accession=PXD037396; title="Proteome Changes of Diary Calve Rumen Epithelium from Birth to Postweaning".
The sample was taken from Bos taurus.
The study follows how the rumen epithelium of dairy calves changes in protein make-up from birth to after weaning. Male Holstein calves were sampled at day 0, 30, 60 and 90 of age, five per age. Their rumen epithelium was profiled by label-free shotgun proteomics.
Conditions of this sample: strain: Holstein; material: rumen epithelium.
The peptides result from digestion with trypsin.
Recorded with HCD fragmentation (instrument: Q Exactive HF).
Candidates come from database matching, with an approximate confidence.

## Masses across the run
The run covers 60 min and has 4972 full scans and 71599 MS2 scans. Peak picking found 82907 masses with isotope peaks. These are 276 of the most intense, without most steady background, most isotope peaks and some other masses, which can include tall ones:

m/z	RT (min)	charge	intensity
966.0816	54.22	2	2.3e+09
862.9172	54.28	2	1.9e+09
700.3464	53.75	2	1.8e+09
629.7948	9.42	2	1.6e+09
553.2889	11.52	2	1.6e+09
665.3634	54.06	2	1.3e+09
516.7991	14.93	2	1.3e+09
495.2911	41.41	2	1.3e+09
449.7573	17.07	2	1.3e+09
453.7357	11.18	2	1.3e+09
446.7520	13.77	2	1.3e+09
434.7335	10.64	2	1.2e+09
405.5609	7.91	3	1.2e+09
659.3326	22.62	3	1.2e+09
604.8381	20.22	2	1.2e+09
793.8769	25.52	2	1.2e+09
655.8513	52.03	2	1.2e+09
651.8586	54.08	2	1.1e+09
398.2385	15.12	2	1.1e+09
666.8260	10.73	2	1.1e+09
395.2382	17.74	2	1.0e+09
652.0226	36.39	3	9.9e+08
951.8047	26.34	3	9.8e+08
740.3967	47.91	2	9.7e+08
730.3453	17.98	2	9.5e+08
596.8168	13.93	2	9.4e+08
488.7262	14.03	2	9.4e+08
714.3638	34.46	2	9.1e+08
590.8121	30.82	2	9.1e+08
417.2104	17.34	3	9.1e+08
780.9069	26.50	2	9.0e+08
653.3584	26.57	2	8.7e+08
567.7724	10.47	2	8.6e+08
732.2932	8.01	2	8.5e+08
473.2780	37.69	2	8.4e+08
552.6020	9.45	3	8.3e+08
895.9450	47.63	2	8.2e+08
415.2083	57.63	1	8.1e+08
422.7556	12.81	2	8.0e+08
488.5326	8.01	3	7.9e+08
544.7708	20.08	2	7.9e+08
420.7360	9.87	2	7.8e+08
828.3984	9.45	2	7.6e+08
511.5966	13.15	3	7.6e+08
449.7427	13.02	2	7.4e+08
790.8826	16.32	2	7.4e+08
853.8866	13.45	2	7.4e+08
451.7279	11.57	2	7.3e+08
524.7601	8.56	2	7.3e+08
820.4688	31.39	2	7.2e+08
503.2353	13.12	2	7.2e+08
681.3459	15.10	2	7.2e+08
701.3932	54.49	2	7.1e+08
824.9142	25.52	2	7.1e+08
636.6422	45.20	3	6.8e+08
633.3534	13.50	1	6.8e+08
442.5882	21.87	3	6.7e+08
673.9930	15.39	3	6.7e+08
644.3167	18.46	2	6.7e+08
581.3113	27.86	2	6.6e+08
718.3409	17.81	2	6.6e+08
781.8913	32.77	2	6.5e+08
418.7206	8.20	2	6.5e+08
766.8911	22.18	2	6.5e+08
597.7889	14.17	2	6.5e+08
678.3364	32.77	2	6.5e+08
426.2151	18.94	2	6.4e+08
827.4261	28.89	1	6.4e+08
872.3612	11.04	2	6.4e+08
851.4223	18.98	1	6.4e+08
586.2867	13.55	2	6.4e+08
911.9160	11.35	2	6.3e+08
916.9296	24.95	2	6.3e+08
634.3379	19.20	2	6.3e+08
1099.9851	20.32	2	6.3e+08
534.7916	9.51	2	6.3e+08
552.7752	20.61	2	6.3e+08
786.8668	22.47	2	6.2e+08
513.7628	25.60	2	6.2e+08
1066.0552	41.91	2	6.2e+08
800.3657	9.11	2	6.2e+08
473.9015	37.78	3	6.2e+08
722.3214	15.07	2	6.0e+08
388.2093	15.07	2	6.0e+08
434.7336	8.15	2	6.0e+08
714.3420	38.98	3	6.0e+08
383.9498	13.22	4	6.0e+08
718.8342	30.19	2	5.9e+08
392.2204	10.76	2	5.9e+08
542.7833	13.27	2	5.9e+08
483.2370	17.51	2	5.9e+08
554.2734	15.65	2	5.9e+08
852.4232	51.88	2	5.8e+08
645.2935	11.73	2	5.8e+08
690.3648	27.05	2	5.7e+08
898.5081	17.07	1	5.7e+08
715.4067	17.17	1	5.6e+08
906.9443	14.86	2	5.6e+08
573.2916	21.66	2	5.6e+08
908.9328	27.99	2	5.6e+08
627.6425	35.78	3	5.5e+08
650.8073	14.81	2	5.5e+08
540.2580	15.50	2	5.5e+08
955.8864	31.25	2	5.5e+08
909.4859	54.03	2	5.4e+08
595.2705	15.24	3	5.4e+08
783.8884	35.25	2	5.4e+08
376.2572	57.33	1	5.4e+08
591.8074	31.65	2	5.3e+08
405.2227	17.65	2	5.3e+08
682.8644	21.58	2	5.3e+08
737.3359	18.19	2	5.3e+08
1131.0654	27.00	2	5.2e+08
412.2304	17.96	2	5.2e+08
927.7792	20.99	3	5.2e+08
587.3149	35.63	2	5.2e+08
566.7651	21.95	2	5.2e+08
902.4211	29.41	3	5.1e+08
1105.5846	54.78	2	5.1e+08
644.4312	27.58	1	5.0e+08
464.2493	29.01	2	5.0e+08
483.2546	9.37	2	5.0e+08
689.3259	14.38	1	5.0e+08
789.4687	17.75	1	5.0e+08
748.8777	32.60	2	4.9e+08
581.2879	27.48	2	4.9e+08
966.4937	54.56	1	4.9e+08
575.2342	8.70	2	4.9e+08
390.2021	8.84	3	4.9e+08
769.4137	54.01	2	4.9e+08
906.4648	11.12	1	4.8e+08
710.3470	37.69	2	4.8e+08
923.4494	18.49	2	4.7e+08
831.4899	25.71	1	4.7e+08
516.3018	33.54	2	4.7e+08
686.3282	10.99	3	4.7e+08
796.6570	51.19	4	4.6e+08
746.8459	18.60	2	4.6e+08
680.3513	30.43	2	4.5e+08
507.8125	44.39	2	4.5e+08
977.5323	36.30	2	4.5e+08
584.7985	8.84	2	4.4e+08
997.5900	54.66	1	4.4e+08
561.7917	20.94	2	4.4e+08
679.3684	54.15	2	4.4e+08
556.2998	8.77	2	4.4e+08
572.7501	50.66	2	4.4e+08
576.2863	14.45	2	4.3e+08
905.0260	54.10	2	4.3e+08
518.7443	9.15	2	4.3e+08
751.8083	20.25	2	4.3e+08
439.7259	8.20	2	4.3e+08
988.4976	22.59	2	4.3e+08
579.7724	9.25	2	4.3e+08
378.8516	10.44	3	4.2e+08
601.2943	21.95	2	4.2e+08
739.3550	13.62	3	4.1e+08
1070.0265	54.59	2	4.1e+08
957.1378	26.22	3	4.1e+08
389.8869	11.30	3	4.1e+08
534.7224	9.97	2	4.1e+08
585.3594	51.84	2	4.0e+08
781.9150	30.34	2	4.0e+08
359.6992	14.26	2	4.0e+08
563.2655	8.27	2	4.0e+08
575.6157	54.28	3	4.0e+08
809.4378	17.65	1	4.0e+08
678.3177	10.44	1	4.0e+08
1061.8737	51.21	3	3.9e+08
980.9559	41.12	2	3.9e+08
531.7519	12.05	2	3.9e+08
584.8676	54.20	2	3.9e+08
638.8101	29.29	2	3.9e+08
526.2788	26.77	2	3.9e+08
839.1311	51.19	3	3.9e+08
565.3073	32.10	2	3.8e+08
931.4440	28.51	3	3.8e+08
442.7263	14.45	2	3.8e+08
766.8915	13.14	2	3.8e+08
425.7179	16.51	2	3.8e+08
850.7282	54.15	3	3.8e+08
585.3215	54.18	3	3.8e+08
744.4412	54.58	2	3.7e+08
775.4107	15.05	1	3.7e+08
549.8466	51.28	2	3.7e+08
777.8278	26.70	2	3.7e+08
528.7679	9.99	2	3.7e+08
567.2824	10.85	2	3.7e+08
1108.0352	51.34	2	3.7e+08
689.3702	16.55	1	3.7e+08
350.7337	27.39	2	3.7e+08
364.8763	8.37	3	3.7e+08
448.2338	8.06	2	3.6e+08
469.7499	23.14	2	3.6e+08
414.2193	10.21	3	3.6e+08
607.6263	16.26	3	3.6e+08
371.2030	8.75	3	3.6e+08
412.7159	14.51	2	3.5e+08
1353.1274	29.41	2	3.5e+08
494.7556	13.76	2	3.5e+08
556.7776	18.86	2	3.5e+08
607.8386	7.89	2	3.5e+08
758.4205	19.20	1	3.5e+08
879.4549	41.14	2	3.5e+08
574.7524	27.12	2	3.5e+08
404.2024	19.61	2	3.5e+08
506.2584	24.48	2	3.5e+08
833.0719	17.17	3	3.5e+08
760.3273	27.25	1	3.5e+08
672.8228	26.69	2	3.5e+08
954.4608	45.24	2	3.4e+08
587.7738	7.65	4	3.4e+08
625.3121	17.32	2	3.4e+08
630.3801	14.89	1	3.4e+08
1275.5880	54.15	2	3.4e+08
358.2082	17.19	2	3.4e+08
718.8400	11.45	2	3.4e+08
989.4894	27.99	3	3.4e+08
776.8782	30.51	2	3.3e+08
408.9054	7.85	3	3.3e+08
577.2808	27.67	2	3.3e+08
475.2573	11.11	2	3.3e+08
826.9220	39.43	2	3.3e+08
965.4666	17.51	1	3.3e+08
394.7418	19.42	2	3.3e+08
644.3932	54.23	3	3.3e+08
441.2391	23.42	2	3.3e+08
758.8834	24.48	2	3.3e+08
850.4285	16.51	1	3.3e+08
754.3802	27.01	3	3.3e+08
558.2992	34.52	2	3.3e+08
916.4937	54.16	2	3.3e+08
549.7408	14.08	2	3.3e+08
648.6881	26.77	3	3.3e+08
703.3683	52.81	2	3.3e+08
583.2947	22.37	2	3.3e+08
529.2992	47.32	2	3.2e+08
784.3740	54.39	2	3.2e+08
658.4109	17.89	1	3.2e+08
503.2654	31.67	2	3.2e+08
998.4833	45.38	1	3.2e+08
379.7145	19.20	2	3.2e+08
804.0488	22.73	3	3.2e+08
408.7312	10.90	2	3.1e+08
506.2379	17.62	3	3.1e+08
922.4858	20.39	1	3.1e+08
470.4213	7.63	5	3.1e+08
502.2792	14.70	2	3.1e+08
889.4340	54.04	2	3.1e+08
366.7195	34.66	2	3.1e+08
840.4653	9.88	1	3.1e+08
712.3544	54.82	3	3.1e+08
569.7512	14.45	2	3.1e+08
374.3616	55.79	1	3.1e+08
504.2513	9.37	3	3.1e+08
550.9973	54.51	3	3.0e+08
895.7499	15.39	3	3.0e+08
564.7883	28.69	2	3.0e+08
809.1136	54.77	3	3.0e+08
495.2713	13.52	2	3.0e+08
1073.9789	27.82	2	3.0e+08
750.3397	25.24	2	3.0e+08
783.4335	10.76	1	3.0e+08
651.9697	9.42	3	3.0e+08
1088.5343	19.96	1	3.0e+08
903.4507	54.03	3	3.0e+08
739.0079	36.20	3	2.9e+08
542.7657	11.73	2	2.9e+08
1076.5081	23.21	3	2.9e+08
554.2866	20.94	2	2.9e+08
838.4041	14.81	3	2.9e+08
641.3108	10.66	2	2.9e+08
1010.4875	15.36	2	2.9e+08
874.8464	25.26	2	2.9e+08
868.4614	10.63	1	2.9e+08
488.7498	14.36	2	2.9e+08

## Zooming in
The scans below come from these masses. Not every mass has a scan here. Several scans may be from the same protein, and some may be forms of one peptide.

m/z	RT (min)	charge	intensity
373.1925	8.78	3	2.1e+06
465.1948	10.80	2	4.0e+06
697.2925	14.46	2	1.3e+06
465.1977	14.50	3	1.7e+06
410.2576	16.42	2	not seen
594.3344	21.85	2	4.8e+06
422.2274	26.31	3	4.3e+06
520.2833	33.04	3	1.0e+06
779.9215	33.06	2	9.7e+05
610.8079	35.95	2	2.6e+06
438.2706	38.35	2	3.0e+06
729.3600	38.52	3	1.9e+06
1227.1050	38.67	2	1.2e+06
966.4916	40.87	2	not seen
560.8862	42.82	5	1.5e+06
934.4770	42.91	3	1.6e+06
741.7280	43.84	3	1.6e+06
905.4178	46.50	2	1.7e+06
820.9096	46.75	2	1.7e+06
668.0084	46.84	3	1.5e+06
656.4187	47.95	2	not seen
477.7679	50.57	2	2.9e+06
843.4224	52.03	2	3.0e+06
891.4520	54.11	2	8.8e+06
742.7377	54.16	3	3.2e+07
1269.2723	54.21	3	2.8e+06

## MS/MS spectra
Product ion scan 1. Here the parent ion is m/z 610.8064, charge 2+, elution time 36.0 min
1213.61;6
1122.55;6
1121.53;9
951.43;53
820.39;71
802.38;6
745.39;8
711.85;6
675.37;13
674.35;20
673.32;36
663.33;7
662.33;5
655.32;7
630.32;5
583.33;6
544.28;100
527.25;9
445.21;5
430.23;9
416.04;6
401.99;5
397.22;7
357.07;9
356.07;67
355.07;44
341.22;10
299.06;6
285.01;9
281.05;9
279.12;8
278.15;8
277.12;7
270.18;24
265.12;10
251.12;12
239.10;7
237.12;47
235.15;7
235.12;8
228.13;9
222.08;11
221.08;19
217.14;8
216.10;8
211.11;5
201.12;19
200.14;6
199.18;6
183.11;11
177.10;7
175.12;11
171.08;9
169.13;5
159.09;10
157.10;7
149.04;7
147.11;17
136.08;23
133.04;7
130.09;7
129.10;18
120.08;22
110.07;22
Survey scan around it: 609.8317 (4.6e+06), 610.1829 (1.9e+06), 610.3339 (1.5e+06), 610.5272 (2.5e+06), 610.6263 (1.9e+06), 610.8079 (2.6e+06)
Fragment annotation: 120.08: imm F, 129.10: a2, 157.10: b2, 175.12: y1, 216.10: internal SAG, 270.18: b3, 527.25: y6-NH3, 544.28: y6, 655.32: y7-H2O, 673.32: y7, 802.38: y8-H2O, 820.39: y8, 951.43: y9, 1121.53: y11
Proposed sequence: VGIMFEPSAGGR
Certainty: confident, 99%
From: Collagen alpha-5(VI) chain (COL6A5, A0A3Q1LXW3)

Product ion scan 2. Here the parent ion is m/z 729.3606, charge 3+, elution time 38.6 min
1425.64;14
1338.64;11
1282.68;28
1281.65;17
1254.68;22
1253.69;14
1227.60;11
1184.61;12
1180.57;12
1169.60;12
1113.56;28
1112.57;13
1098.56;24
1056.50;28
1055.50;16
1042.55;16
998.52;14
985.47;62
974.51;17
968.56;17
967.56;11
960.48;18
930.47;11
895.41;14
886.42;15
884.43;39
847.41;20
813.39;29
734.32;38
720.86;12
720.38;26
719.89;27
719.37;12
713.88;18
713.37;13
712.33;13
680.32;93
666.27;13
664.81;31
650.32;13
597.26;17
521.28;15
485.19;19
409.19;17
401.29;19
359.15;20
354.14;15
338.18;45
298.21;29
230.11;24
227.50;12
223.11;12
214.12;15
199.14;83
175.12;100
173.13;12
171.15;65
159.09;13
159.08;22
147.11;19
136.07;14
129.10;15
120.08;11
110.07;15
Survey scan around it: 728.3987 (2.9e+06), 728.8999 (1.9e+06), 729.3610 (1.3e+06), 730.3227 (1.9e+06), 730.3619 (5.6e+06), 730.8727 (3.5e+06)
Fragment annotation: 110.07: imm H, 136.07: imm Y, 171.15: a2, 175.12: y1, 199.14: b2, 298.21: b3, 338.18: y2, 359.15: y6-NH3 2+, 597.26: y5, 734.32: y6, 847.41: y7, 895.41: y16 2+, 960.48: y8, 985.47: y18-H2O 2+, 1180.57: y10, 1338.64: y12
Proposed sequence: VVVVSYNSGTGYLIHGSDYR
Certainty: fairly confident, 90%
From: Collagen alpha-5(VI) chain (COL6A5, A0A3Q1LXW3)

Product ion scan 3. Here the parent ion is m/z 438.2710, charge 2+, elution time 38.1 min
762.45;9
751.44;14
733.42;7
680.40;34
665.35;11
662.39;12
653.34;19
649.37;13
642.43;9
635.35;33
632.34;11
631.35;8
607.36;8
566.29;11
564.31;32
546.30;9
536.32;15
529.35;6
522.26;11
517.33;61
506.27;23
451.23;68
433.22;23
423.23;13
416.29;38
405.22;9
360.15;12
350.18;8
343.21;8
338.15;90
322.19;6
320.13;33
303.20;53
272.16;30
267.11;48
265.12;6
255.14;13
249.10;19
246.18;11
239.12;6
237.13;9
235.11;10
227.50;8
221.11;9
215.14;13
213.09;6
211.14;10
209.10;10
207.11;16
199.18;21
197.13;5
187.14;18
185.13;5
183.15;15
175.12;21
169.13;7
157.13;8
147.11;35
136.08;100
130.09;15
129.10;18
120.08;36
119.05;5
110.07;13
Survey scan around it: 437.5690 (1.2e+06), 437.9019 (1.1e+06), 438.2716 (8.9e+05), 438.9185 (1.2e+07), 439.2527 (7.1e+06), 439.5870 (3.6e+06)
Fragment annotation: 120.08: imm F, 129.10: y1-H2O, 130.09: y1-NH3, 147.11: y1, 199.18: a2, 632.34: y5-NH3, 649.37: y5, 762.45: y6
Proposed sequence: LLQNFLK
Certainty: leaning, 65%
From: Collagen alpha-5(VI) chain (COL6A5, A0A3Q1LXW3), if the peptide is right
Likely interfering peptide: EHALLAYTLGVK, charge 3, m/z 438.92; its peaks: 246.18: y2, 267.11: b2, 303.20: y3, 338.15: b3, 416.29: y4, 451.23: b4, 517.33: y5, 564.31: b5, 635.35: b6, 680.40: y6, 751.44: y7

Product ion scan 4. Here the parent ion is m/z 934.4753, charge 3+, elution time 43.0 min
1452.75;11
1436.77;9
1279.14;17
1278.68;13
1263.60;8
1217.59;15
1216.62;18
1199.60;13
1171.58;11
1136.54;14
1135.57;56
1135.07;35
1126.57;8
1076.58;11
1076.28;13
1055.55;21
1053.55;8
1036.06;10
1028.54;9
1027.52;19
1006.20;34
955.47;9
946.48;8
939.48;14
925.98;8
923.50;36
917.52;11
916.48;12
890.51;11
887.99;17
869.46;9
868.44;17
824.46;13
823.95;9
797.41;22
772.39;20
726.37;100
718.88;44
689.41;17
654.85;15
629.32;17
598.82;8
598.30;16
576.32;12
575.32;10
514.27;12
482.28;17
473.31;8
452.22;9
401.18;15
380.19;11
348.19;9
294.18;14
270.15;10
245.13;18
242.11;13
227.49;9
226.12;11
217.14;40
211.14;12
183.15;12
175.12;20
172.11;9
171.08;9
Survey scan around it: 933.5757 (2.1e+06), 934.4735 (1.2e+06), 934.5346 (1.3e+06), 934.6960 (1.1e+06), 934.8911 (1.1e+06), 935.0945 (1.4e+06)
Fragment annotation: 175.12: y1, 217.14: a2, 245.13: b2, 401.18: b4-H2O, 482.28: y4, 514.27: b5-H2O, 629.32: b6, 869.46: b16-NH3 2+, 1126.57: y20-NH3 2+, 1135.07: y20 2+, 1135.57: y20 2+ isotope, 1199.60: y11-NH3, 1216.62: y11, 1452.75: y13
Proposed sequence: MISSLPIEADKYHVGLAQYSDGLHR picked at isotope +1
Certainty: leaning, 80%
Not ruled out: MISSLPIEADKYHVGLAQ(deam)YSDGLHR - doubtful, 10%
From: Collagen alpha-5(VI) chain (COL6A5, A0A3Q1LXW3)

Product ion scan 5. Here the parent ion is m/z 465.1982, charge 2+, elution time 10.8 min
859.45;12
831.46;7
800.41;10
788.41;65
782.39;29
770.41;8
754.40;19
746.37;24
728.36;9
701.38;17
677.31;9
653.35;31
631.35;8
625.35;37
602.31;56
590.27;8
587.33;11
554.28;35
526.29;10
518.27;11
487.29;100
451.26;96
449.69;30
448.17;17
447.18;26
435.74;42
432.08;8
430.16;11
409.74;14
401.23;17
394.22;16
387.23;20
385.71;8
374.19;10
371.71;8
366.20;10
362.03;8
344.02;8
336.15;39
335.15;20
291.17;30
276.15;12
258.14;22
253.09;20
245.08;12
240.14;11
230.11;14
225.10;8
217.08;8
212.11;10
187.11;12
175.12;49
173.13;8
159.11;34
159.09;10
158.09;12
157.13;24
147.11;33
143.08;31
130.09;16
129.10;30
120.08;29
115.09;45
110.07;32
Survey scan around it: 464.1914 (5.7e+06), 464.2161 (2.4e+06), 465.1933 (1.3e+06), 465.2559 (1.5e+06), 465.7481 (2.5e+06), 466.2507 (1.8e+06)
Fragment annotation: 110.07: imm H, 129.10: y1-H2O, 130.09: y1-NH3, 147.11: y1, 159.09: imm W, 225.10: a2, 253.09: b2, 590.27: y4, 677.31: y5
Proposed sequence: DHSPC(cam)WK
Certainty: fairly confident, 90%
From: Collagen alpha-5(VI) chain (COL6A5, A0A3Q1LXW3)

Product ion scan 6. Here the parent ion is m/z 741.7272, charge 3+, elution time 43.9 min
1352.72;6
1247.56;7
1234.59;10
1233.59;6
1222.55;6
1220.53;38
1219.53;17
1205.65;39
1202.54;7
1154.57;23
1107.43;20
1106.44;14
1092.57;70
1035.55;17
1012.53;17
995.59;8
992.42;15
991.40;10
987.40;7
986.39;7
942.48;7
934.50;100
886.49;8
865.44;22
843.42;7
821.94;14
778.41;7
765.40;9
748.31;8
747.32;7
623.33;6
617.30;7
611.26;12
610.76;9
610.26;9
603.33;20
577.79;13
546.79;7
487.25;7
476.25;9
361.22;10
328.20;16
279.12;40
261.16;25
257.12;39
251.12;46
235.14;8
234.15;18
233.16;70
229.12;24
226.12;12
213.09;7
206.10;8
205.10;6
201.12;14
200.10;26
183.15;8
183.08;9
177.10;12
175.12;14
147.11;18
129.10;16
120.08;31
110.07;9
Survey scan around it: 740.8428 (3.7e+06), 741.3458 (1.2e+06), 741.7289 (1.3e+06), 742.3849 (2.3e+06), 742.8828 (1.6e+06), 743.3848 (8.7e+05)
Fragment annotation: 175.12: y1, 183.08: b2-NH3, 200.10: b2, 257.12: b3, 361.22: y3, 476.25: y4, 765.40: y14 2+, 821.94: y15 2+, 934.50: y17 2+, 1012.53: y19 2+
Proposed sequence: AQGVPQIAVLVTDRPSDDSVR
Certainty: fairly confident, 90%
From: Collagen alpha-5(VI) chain (COL6A5, A0A3Q1LXW3)

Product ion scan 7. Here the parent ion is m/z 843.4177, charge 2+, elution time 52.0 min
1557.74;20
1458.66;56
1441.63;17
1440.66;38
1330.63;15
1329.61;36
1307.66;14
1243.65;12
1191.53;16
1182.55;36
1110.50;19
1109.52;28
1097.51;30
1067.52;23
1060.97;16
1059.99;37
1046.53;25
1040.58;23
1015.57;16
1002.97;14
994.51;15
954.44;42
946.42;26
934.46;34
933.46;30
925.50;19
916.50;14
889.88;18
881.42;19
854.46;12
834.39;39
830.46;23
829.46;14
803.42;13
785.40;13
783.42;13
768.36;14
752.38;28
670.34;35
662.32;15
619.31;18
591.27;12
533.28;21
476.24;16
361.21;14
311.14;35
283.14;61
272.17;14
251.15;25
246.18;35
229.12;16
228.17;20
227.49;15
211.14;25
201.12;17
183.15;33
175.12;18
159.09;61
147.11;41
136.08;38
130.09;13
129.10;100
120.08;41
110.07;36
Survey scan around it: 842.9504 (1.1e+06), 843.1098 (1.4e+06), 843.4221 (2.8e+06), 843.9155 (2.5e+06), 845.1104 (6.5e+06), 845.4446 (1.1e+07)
Fragment annotation: 120.08: imm F, 129.10: y1-H2O, 130.09: y1-NH3, 136.08: imm Y, 147.11: y1, 211.14: b2-NH3, 228.17: b2, 246.18: y2, 361.21: y3, 476.24: y4, 619.31: b5, 752.38: y6, 934.46: b8, 954.44: y8, 1067.52: y9, 1097.51: b9, 1182.55: y10, 1329.61: y11, 1440.66: b12, 1441.63: y12-NH3, 1458.66: y12, 1557.74: y13
Proposed sequence: KVEFDISDYLDDVK
Certainty: confident, 99%
From: Collagen alpha-5(VI) chain (COL6A5, A0A3Q1LXW3)

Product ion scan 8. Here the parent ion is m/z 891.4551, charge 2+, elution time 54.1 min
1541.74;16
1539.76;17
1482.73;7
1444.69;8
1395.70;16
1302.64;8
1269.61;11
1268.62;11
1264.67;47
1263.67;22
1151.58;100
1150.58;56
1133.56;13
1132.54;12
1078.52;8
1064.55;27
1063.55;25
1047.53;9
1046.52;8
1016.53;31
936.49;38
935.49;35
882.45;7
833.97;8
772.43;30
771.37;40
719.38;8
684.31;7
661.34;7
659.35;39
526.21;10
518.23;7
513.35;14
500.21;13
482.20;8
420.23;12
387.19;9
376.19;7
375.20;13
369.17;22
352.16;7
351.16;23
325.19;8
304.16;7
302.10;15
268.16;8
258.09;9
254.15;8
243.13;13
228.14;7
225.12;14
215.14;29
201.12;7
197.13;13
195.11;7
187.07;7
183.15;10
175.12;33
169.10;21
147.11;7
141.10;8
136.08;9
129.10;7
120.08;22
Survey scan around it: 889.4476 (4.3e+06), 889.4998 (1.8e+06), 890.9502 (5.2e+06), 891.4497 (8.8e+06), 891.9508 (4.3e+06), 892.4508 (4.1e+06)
Fragment annotation: 136.08: imm Y, 175.12: y1, 215.14: a2, 225.12: b2-H2O, 243.13: b2, 304.16: y2, 369.17: b4-H2O, 375.20: y3, 387.19: b4, 500.21: b5-H2O, 518.23: b5, 659.35: y6, 772.43: y7, 935.49: y8, 936.49: y8 isotope, 1046.52: y9-NH3, 1047.53: y9-NH3 isotope, 1063.55: y9, 1064.55: y9 isotope, 1133.56: y10-NH3, 1150.58: y10, 1151.58: y10 isotope, 1263.67: y11, 1264.67: y11 isotope
Proposed sequence: ELGSMLSQYLGNIAER picked at isotope +1
Certainty: confident, 98%
From: Collagen alpha-5(VI) chain (COL6A5, A0A3Q1LXW3)

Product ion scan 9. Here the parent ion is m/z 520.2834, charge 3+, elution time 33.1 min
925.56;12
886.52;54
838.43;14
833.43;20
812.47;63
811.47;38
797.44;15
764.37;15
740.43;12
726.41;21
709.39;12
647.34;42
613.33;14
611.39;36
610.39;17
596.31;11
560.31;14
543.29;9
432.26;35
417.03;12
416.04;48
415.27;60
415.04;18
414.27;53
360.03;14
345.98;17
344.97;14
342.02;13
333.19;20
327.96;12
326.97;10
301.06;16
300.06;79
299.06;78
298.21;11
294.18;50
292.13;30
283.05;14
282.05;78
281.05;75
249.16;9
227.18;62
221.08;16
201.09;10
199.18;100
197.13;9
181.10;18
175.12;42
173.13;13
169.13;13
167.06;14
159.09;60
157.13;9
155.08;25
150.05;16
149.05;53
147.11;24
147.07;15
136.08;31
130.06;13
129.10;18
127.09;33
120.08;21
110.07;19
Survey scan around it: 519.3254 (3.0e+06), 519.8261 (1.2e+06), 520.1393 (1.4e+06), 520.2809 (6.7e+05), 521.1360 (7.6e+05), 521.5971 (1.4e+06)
Fragment annotation: 159.09: imm W, 175.12: y1, 333.19: y3, 432.26: y4, 543.29: y5-NH3, 560.31: y5, 596.31: b5-NH3, 613.33: b5, 647.34: y6, 709.39: b6-NH3, 726.41: b6, 833.43: y7
Proposed sequence: KLQNEIWSQVSAR
Certainty: confident, 99%
From: Collagen alpha-5(VI) chain (COL6A5, A0A3Q1LXW3)

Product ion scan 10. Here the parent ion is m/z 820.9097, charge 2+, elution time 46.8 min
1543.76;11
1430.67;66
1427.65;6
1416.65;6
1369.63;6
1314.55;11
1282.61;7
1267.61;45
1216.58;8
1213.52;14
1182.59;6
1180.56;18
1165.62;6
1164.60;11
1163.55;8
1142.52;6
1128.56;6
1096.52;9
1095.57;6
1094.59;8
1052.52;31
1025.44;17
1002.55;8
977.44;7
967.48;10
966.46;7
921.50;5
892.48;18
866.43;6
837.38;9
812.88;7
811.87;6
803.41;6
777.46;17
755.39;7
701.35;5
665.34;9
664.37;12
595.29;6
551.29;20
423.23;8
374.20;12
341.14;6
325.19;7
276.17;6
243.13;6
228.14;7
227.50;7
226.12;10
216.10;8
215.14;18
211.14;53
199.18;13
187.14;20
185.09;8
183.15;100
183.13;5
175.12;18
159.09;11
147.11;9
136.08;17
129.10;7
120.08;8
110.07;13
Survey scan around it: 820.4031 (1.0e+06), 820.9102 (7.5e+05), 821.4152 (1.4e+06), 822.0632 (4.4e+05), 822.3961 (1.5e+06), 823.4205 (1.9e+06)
Fragment annotation: 120.08: imm F, 136.08: imm Y, 175.12: y1, 183.15: a2, 211.14: b2, 216.10: internal SQ, 276.17: y2, 374.20: b3, 423.23: y3, 551.29: y4, 664.37: y5, 777.46: y6, 892.48: y7, 977.44: b8, 1052.52: y8, 1163.55: y9-NH3, 1267.61: y10, 1430.67: y11, 1543.76: y12
Proposed sequence: PIYSQC(cam)DLIQFTR
Certainty: confident, 99%
From: Collagen alpha-5(VI) chain (COL6A5, A0A3Q1LXW3)

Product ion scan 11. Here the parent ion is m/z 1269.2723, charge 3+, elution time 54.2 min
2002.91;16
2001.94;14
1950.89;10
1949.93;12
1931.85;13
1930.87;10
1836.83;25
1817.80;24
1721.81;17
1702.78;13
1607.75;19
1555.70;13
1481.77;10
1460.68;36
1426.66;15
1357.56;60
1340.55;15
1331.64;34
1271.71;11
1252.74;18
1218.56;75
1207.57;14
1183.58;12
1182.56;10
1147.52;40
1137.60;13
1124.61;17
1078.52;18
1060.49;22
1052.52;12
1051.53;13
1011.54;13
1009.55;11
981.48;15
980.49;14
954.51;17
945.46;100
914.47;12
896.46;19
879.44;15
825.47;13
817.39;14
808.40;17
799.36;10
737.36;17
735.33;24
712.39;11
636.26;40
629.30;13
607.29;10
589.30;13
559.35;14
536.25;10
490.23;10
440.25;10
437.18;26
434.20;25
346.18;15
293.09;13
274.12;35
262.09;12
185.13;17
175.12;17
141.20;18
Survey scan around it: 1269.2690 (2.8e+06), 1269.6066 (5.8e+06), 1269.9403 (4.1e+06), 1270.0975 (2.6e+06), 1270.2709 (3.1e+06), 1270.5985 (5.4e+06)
Fragment annotation: 175.12: y1, 434.20: y4, 490.23: internal LDNF, 636.26: y6, 735.33: y7, 945.46: y9, 1060.49: y10, 1147.52: y11, 1218.56: y12, 1331.64: y13, 1460.68: y14, 1607.75: y15, 1721.81: y16, 1836.83: y17, 1949.93: y18
Proposed sequence: NVASDEFKDMKALVSSMLDNFEIASDPIVSDSGDR picked at isotope +3
Certainty: fairly confident, 85%
From: Collagen alpha-5(VI) chain (COL6A5, A0A3Q1LXW3)

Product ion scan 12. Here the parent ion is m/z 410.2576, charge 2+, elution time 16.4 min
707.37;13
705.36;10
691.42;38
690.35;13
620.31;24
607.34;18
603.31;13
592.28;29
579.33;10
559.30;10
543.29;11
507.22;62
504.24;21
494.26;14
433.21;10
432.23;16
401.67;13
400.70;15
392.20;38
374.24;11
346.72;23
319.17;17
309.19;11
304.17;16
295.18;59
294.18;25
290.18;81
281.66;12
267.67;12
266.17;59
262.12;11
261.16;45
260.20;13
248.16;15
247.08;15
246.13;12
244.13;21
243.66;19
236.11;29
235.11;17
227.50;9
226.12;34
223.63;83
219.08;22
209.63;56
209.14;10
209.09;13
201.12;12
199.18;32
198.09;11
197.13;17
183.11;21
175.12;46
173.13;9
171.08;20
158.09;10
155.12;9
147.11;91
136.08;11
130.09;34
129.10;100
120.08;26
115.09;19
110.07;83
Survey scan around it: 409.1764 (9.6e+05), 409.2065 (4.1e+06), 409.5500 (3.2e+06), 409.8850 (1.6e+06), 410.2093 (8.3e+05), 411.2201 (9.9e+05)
Fragment annotation: 120.08: imm F, 129.10: y1-H2O, 130.09: y1-NH3, 147.11: y1, 183.11: b2-NH3, 260.20: y2, 261.16: y4 2+, 374.24: y3, 543.29: b5-NH3, 691.42: y6
Proposed sequence: KAVFNIK
Certainty: confident, 98%
From: Collagen alpha-5(VI) chain (COL6A5, A0A3Q1LXW3)

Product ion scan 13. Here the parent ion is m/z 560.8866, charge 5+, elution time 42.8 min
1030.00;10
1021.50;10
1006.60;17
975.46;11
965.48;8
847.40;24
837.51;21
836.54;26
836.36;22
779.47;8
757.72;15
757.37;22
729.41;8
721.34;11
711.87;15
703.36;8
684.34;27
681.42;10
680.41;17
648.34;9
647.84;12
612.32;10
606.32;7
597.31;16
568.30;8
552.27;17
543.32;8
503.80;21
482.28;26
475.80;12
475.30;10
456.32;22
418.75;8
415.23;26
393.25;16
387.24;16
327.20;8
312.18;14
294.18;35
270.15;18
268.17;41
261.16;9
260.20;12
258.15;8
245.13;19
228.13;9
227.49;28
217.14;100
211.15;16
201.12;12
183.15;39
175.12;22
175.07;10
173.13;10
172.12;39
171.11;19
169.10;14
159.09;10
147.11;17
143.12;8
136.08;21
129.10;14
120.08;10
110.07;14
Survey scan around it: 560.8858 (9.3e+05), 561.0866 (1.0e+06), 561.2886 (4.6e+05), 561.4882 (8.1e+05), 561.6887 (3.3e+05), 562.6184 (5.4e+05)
Fragment annotation: 110.07: imm H, 136.08: imm Y, 175.12: y1, 217.14: a2, 245.13: b2, 312.18: y2, 482.28: y4, 597.31: y5, 684.34: y6, 847.40: y7, 965.48: y17 2+, 975.46: y8, 1021.50: y18-NH3 2+, 1030.00: y18 2+
Proposed sequence: MISSLPIEADKYHVGLAQYSDGLHR
Certainty: fairly confident, 90%
From: Collagen alpha-5(VI) chain (COL6A5, A0A3Q1LXW3)

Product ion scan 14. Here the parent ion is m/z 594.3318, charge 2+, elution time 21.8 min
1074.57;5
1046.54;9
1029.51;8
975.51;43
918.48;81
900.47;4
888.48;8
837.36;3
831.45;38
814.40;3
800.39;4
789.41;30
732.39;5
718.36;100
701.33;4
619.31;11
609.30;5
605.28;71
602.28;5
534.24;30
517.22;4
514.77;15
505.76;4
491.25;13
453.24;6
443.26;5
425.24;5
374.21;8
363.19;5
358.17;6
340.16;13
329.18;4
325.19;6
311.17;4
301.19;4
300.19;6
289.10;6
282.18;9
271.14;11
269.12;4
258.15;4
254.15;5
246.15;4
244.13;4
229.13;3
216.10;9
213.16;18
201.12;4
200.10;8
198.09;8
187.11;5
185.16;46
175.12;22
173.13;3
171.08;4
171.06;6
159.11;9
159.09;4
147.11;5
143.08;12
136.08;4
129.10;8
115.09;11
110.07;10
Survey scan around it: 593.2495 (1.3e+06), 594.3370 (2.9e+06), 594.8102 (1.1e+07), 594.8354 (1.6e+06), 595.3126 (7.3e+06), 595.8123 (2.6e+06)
Fragment annotation: 129.10: y1-H2O, 147.11: y1, 185.16: a2, 198.09: internal GAS-H2O, 213.16: b2, 216.10: internal GAS, 244.13: internal SVG, 258.15: y2-H2O, 282.18: b3-H2O, 300.19: b3, 363.19: y3, 491.25: y5, 602.28: y6-NH3, 619.31: y6, 732.39: y7, 789.41: y8, 888.48: y9, 975.51: y10, 1074.57: y11
Proposed sequence: IVSVGIQGASEK
Certainty: confident, 99%
From: Collagen alpha-5(VI) chain (COL6A5, A0A3Q1LXW3)
Likely interfering peptide: AAQSLLAC(cam)GAAR, charge 2, m/z 594.81; its peaks: 143.08: b2, 175.12: y1, 246.15: y2, 271.14: b3, 358.17: b4, 374.21: y4, 534.24: y5, 605.28: y6, 718.36: y7, 831.45: y8, 918.48: y9, 1046.54: y10

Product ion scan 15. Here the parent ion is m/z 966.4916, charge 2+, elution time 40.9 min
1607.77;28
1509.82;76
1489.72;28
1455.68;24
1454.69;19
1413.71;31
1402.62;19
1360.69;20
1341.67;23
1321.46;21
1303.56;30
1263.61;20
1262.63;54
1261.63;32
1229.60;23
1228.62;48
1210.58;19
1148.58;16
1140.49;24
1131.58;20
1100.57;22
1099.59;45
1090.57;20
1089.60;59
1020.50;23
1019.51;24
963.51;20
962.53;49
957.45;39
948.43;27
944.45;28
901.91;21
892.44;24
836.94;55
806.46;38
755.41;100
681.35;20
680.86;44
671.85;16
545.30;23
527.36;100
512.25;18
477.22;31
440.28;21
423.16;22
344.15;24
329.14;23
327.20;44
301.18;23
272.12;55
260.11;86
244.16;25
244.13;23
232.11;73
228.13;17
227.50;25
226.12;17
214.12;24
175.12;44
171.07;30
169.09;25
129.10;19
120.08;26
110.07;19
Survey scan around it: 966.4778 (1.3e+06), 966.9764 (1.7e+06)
Fragment annotation: 110.07: imm H, 120.08: imm F, 129.10: y1-H2O, 226.12: internal VSG-H2O, 232.11: a2, 244.13: internal VSG, 244.16: y2, 260.11: b2, 301.18: y3, 423.16: b3, 755.41: y15 2+, 836.94: y16 2+, 962.53: y10, 1099.59: y11, 1228.62: y12, 1509.82: y15
Proposed sequence: C(cam)VYPAIEHGTIVSGFGPK
Certainty: fairly confident, 90%
From: Membrane cofactor protein (CD46, F1N4W4)

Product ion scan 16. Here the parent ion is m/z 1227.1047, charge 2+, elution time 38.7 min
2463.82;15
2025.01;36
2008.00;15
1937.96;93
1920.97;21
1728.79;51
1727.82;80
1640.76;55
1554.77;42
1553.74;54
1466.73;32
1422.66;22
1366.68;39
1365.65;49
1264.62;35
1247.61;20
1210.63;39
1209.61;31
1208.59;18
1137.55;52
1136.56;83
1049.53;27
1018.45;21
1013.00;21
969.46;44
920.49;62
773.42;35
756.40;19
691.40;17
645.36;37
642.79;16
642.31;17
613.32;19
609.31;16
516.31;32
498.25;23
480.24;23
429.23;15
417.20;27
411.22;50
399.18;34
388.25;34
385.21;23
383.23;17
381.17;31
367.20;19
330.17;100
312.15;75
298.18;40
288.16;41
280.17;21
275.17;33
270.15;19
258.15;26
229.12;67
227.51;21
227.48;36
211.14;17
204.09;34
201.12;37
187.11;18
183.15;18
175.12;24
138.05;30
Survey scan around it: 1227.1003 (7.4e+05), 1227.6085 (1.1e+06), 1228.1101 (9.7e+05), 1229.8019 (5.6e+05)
Fragment annotation: 183.15: internal PL-CO, 187.11: internal VS, 201.12: a2, 211.14: internal PL, 229.12: b2, 258.15: y2-NH3, 270.15: internal TVS-H2O, 275.17: y2, 288.16: internal TVS, 298.18: internal SPL, 312.15: b3-H2O, 330.17: b3, 385.21: internal TVSP, 388.25: y3, 411.22: b4-H2O, 417.20: internal ETVS, 429.23: b4, 498.25: b5-H2O, 516.31: y4, 613.32: b6, 645.36: y5, 756.40: y6-NH3, 773.42: y6, 920.49: y7, 969.46: y17 2+, 1013.00: y18 2+, 1049.53: y8, 1136.56: y9, 1247.61: y10-NH3, 1264.62: y10, 1365.65: y11, 1466.73: y12, 1553.74: y13, 1640.76: y14, 1727.82: y15, 1937.96: y17, 2025.01: y18
Proposed sequence: VETVSPLSSSTTQSEFQEQIQK
Certainty: confident, 99%
From: Collagen alpha-5(VI) chain (COL6A5, A0A3Q1LXW3)

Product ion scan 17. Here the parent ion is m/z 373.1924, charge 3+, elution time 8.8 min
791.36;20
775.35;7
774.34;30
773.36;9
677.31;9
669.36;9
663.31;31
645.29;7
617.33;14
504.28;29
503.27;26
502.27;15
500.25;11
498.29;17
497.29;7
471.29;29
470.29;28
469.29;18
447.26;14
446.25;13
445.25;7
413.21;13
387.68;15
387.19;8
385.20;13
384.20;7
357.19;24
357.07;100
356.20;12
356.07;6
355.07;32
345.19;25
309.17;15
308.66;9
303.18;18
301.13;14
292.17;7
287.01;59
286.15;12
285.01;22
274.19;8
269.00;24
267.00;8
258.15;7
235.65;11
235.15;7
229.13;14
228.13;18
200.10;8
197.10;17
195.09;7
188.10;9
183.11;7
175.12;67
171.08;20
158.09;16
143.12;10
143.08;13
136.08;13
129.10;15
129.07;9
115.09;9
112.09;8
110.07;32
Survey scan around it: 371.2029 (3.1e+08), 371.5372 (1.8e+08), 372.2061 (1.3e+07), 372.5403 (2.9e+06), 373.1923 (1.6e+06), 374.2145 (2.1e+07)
Fragment annotation: 110.07: imm H, 129.10: a2, 136.08: imm Y, 228.13: b3, 258.15: y2-H2O, 387.19: y6-H2O 2+, 387.68: y6-NH3 2+, 413.21: y3, 500.25: y4, 645.29: y5-H2O, 663.31: y5, 773.36: y6-H2O, 774.34: y6-NH3, 791.36: y6
Proposed sequence: VGAVQYSHEK
Certainty: confident, 99%
From: Collagen alpha-5(VI) chain (COL6A5, A0A3Q1LXW3)

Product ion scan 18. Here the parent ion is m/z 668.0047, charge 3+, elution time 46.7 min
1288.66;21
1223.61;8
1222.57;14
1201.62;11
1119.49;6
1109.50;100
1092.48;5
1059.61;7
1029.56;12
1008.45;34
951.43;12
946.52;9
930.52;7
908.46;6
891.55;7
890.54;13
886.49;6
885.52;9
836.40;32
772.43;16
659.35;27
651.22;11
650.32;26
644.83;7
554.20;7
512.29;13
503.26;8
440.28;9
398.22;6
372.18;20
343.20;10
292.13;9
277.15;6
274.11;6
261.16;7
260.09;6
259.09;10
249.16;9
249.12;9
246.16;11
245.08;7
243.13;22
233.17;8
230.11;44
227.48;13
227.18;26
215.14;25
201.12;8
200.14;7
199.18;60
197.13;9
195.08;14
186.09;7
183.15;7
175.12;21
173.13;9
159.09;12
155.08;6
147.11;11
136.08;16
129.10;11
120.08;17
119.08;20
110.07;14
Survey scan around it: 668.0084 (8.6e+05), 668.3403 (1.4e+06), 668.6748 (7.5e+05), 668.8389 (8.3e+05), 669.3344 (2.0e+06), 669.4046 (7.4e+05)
Fragment annotation: 110.07: imm H, 120.08: imm F, 129.10: y1-H2O, 147.11: y1, 230.11: b2, 260.09: internal SGD, 343.20: b3, 372.18: internal LEE, 512.29: y4, 644.83: y12 2+, 659.35: y5, 772.43: y6, 885.52: y7, 1029.56: y9, 1201.62: y11, 1288.66: y12
Proposed sequence: TQLEEISGDGSLIFHVEK
Certainty: confident, 99%
From: Collagen alpha-5(VI) chain (COL6A5, A0A3Q1LXW3)

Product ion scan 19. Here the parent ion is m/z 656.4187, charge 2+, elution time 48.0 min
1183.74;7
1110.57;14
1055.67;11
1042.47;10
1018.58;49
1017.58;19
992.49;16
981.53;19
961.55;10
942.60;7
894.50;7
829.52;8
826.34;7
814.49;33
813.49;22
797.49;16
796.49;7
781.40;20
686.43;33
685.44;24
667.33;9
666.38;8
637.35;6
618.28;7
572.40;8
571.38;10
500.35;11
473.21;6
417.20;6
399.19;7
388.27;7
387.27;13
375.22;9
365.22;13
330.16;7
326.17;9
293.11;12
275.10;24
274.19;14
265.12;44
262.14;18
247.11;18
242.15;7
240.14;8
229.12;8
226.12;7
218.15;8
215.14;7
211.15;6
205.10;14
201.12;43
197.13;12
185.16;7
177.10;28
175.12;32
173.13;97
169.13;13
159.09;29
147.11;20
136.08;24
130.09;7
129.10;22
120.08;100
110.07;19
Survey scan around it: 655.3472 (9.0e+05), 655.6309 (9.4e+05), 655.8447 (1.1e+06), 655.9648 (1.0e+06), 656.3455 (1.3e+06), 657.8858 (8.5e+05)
Fragment annotation: 129.10: y1-H2O, 130.09: y1-NH3, 147.11: y1, 240.14: b2-NH3, 829.52: y7, 942.60: y8, 1055.67: y9, 1183.74: y10
Proposed sequence: KQLLQLLSQIK
Certainty: fairly confident, 90%
From: Collagen alpha-5(VI) chain (COL6A5, A0A3Q1LXW3)
Likely interfering peptide: SLESLDTSLFAK, charge 2, m/z 655.85; its peaks: 201.12: b2, 218.15: y2, 365.22: y3, 417.20: b4, 666.38: y6, 781.40: y7, 894.50: y8, 981.53: y9, 1110.57: y10

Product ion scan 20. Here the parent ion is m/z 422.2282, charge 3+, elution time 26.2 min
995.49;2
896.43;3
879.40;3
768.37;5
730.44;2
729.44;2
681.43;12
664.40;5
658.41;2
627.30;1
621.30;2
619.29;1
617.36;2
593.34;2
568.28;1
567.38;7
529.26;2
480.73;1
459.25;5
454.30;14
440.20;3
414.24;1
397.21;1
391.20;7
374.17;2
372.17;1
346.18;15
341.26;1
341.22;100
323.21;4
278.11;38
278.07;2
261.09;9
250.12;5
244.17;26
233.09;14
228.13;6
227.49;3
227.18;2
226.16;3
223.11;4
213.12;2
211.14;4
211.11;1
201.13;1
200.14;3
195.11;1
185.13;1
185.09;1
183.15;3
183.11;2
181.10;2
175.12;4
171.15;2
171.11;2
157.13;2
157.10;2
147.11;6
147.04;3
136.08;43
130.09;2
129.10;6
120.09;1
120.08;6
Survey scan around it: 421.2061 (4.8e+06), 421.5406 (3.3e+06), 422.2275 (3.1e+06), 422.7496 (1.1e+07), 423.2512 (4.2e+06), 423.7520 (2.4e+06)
Fragment annotation: 120.08: imm F, 129.10: y1-H2O, 130.09: y1-NH3, 136.08: imm Y, 147.11: y1, 171.11: b2, 397.21: y3, 440.20: y7-NH3 2+, 621.30: y5, 768.37: y6, 879.40: y7-NH3, 896.43: y7, 995.49: y8
Proposed sequence: IGVVQFSHYSK
Certainty: confident, 99%
From: Collagen alpha-5(VI) chain (COL6A5, A0A3Q1LXW3)
Likely interfering peptide: YNILPPK, charge 2, m/z 422.75; its peaks: 244.17: y2, 278.11: b2, 341.22: y3, 391.20: b3, 454.30: y4, 567.38: y5, 681.43: y6

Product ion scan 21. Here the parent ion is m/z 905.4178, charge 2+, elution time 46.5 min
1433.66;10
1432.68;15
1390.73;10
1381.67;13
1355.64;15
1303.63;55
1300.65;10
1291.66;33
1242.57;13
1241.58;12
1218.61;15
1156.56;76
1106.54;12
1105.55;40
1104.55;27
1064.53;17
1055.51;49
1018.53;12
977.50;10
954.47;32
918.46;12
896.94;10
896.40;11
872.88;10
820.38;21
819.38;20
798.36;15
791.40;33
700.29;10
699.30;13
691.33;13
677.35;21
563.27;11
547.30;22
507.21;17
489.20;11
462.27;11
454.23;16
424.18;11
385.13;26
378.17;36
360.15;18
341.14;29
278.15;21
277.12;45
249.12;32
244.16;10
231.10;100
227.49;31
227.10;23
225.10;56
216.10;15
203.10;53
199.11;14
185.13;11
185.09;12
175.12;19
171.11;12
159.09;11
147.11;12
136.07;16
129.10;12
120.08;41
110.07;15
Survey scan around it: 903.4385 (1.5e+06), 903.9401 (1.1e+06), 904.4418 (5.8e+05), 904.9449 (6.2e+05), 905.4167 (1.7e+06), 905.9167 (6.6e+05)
Fragment annotation: 120.08: imm F, 129.10: y1-H2O, 136.07: imm Y, 147.11: y1, 185.13: internal AL, 203.10: a2, 216.10: internal SQ, 231.10: b2, 249.12: internal FT, 277.12: internal EF, 278.15: y2, 360.15: b3-H2O, 378.17: b3, 424.18: internal FEF, 462.27: y4, 489.20: b4-H2O, 507.21: b4, 677.35: y6, 791.40: y7, 954.47: y8, 1055.51: y9, 1156.56: y10, 1303.63: y11, 1432.68: y12
Proposed sequence: TEFEFTTYNSQALMK
Certainty: confident, 99%
From: Collagen alpha-5(VI) chain (COL6A5, A0A3Q1LXW3)

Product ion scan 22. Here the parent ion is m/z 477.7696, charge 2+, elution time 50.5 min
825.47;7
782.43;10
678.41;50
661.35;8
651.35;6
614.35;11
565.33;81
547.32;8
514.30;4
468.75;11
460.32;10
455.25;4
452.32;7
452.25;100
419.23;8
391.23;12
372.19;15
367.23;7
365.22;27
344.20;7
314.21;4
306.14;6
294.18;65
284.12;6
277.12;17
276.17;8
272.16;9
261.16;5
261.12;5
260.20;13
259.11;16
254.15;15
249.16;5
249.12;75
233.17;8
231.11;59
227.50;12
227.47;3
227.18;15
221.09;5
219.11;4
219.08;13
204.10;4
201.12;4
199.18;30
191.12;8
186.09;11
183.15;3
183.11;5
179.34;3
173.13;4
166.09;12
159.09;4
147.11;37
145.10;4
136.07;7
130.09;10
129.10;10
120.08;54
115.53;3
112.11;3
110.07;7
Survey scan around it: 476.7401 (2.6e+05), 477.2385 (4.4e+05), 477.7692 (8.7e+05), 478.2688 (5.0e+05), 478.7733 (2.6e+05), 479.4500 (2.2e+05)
Fragment annotation: 120.08: imm F, 129.10: y1-H2O, 130.09: y1-NH3, 147.11: y1, 173.13: internal LS-CO, 183.11: internal LS-H2O, 191.12: internal AF-CO, 201.12: internal LS, 219.11: internal AF, 249.12: a2, 254.15: internal LSA-H2O, 259.11: b2-H2O, 261.16: internal FL, 272.16: internal LSA, 276.17: y2-H2O, 277.12: b2, 294.18: y2, 306.14: internal SAF, 314.21: internal LLS, 365.22: y3, 372.19: b3-H2O, 419.23: internal LSAF, 452.25: y4, 547.32: y5-H2O, 565.33: y5, 661.35: b6, 678.41: y6
Proposed sequence: EFLLSAFK
Certainty: confident, 99%
From: Collagen alpha-5(VI) chain (COL6A5, A0A3Q1LXW3)

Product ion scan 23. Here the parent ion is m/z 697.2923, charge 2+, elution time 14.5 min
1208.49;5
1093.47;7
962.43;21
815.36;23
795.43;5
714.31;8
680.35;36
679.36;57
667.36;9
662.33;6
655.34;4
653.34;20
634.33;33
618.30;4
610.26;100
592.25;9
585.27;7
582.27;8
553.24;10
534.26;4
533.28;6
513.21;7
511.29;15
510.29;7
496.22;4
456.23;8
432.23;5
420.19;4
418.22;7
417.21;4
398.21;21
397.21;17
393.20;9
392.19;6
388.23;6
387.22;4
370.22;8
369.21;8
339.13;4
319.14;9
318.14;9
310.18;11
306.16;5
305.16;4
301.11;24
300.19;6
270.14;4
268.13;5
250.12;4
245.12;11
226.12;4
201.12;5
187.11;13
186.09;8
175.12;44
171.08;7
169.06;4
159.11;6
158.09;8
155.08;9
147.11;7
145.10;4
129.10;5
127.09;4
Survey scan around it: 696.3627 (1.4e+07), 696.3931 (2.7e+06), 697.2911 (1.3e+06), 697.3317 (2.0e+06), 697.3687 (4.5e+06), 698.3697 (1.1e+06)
Fragment annotation: 158.09: a2, 169.06: b2-NH3, 175.12: y1, 186.09: b2, 245.12: y2-NH3, 301.11: b3, 456.23: y4, 585.27: y5, 714.31: y6, 815.36: y7, 962.43: y8, 1093.47: y9, 1208.49: y10
Proposed sequence: ANDMFTEEHGSR
Certainty: confident, 99%
From: Collagen alpha-5(VI) chain (COL6A5, A0A3Q1LXW3)

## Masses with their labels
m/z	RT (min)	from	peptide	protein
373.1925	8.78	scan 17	VGAVQYSHEK	COL6A5
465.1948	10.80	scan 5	DHSPC(cam)WK	COL6A5
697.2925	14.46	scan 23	ANDMFTEEHGSR	COL6A5
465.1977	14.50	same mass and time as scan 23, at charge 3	ANDMFTEEHGSR	COL6A5
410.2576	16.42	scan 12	KAVFNIK	COL6A5
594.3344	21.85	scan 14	IVSVGIQGASEK	COL6A5
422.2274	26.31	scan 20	IGVVQFSHYSK	COL6A5
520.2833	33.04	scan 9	KLQNEIWSQVSAR	COL6A5
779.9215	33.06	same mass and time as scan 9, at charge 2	KLQNEIWSQVSAR	COL6A5
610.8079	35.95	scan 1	VGIMFEPSAGGR	COL6A5
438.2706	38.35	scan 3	LLQNFLK (uncertain)	COL6A5, if the peptide is right
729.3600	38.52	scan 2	VVVVSYNSGTGYLIHGSDYR	COL6A5
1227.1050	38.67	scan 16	VETVSPLSSSTTQSEFQEQIQK	COL6A5
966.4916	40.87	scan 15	C(cam)VYPAIEHGTIVSGFGPK	CD46
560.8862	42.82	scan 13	MISSLPIEADKYHVGLAQYSDGLHR	COL6A5
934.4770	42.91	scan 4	MISSLPIEADKYHVGLAQYSDGLHR picked at isotope +1 (uncertain)	COL6A5
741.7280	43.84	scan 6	AQGVPQIAVLVTDRPSDDSVR	COL6A5
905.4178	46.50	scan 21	TEFEFTTYNSQALMK	COL6A5
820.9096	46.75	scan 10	PIYSQC(cam)DLIQFTR	COL6A5
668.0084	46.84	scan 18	TQLEEISGDGSLIFHVEK	COL6A5
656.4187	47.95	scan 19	KQLLQLLSQIK	COL6A5
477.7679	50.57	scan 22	EFLLSAFK	COL6A5
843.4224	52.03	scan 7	KVEFDISDYLDDVK	COL6A5
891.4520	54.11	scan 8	ELGSMLSQYLGNIAER picked at isotope +1	COL6A5
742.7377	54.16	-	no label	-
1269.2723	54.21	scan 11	NVASDEFKDMKALVSSMLDNFEIASDPIVSDSGDR picked at isotope +3	COL6A5

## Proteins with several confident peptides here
- Scans 1, 2, 4, 5, 6, 7, 8, 9, 10, 11, 12, 13, 14, 16, 17, 18, 19, 20, 21, 22 and 23: 20 peptides of Collagen alpha-5(VI) chain (COL6A5, A0A3Q1LXW3). These scans cover residues 56-88, 161-172, 280-301, 332-352, 409-421, 478-501, 504-510, 664-674, 766-783, 897-908, 1088-1099, 1366-1381, 1727-1746, 1798-1817, 1820-1830, 1971-2005 and 2024-2038 of its 2606 residues. Scan 3 may belong here too.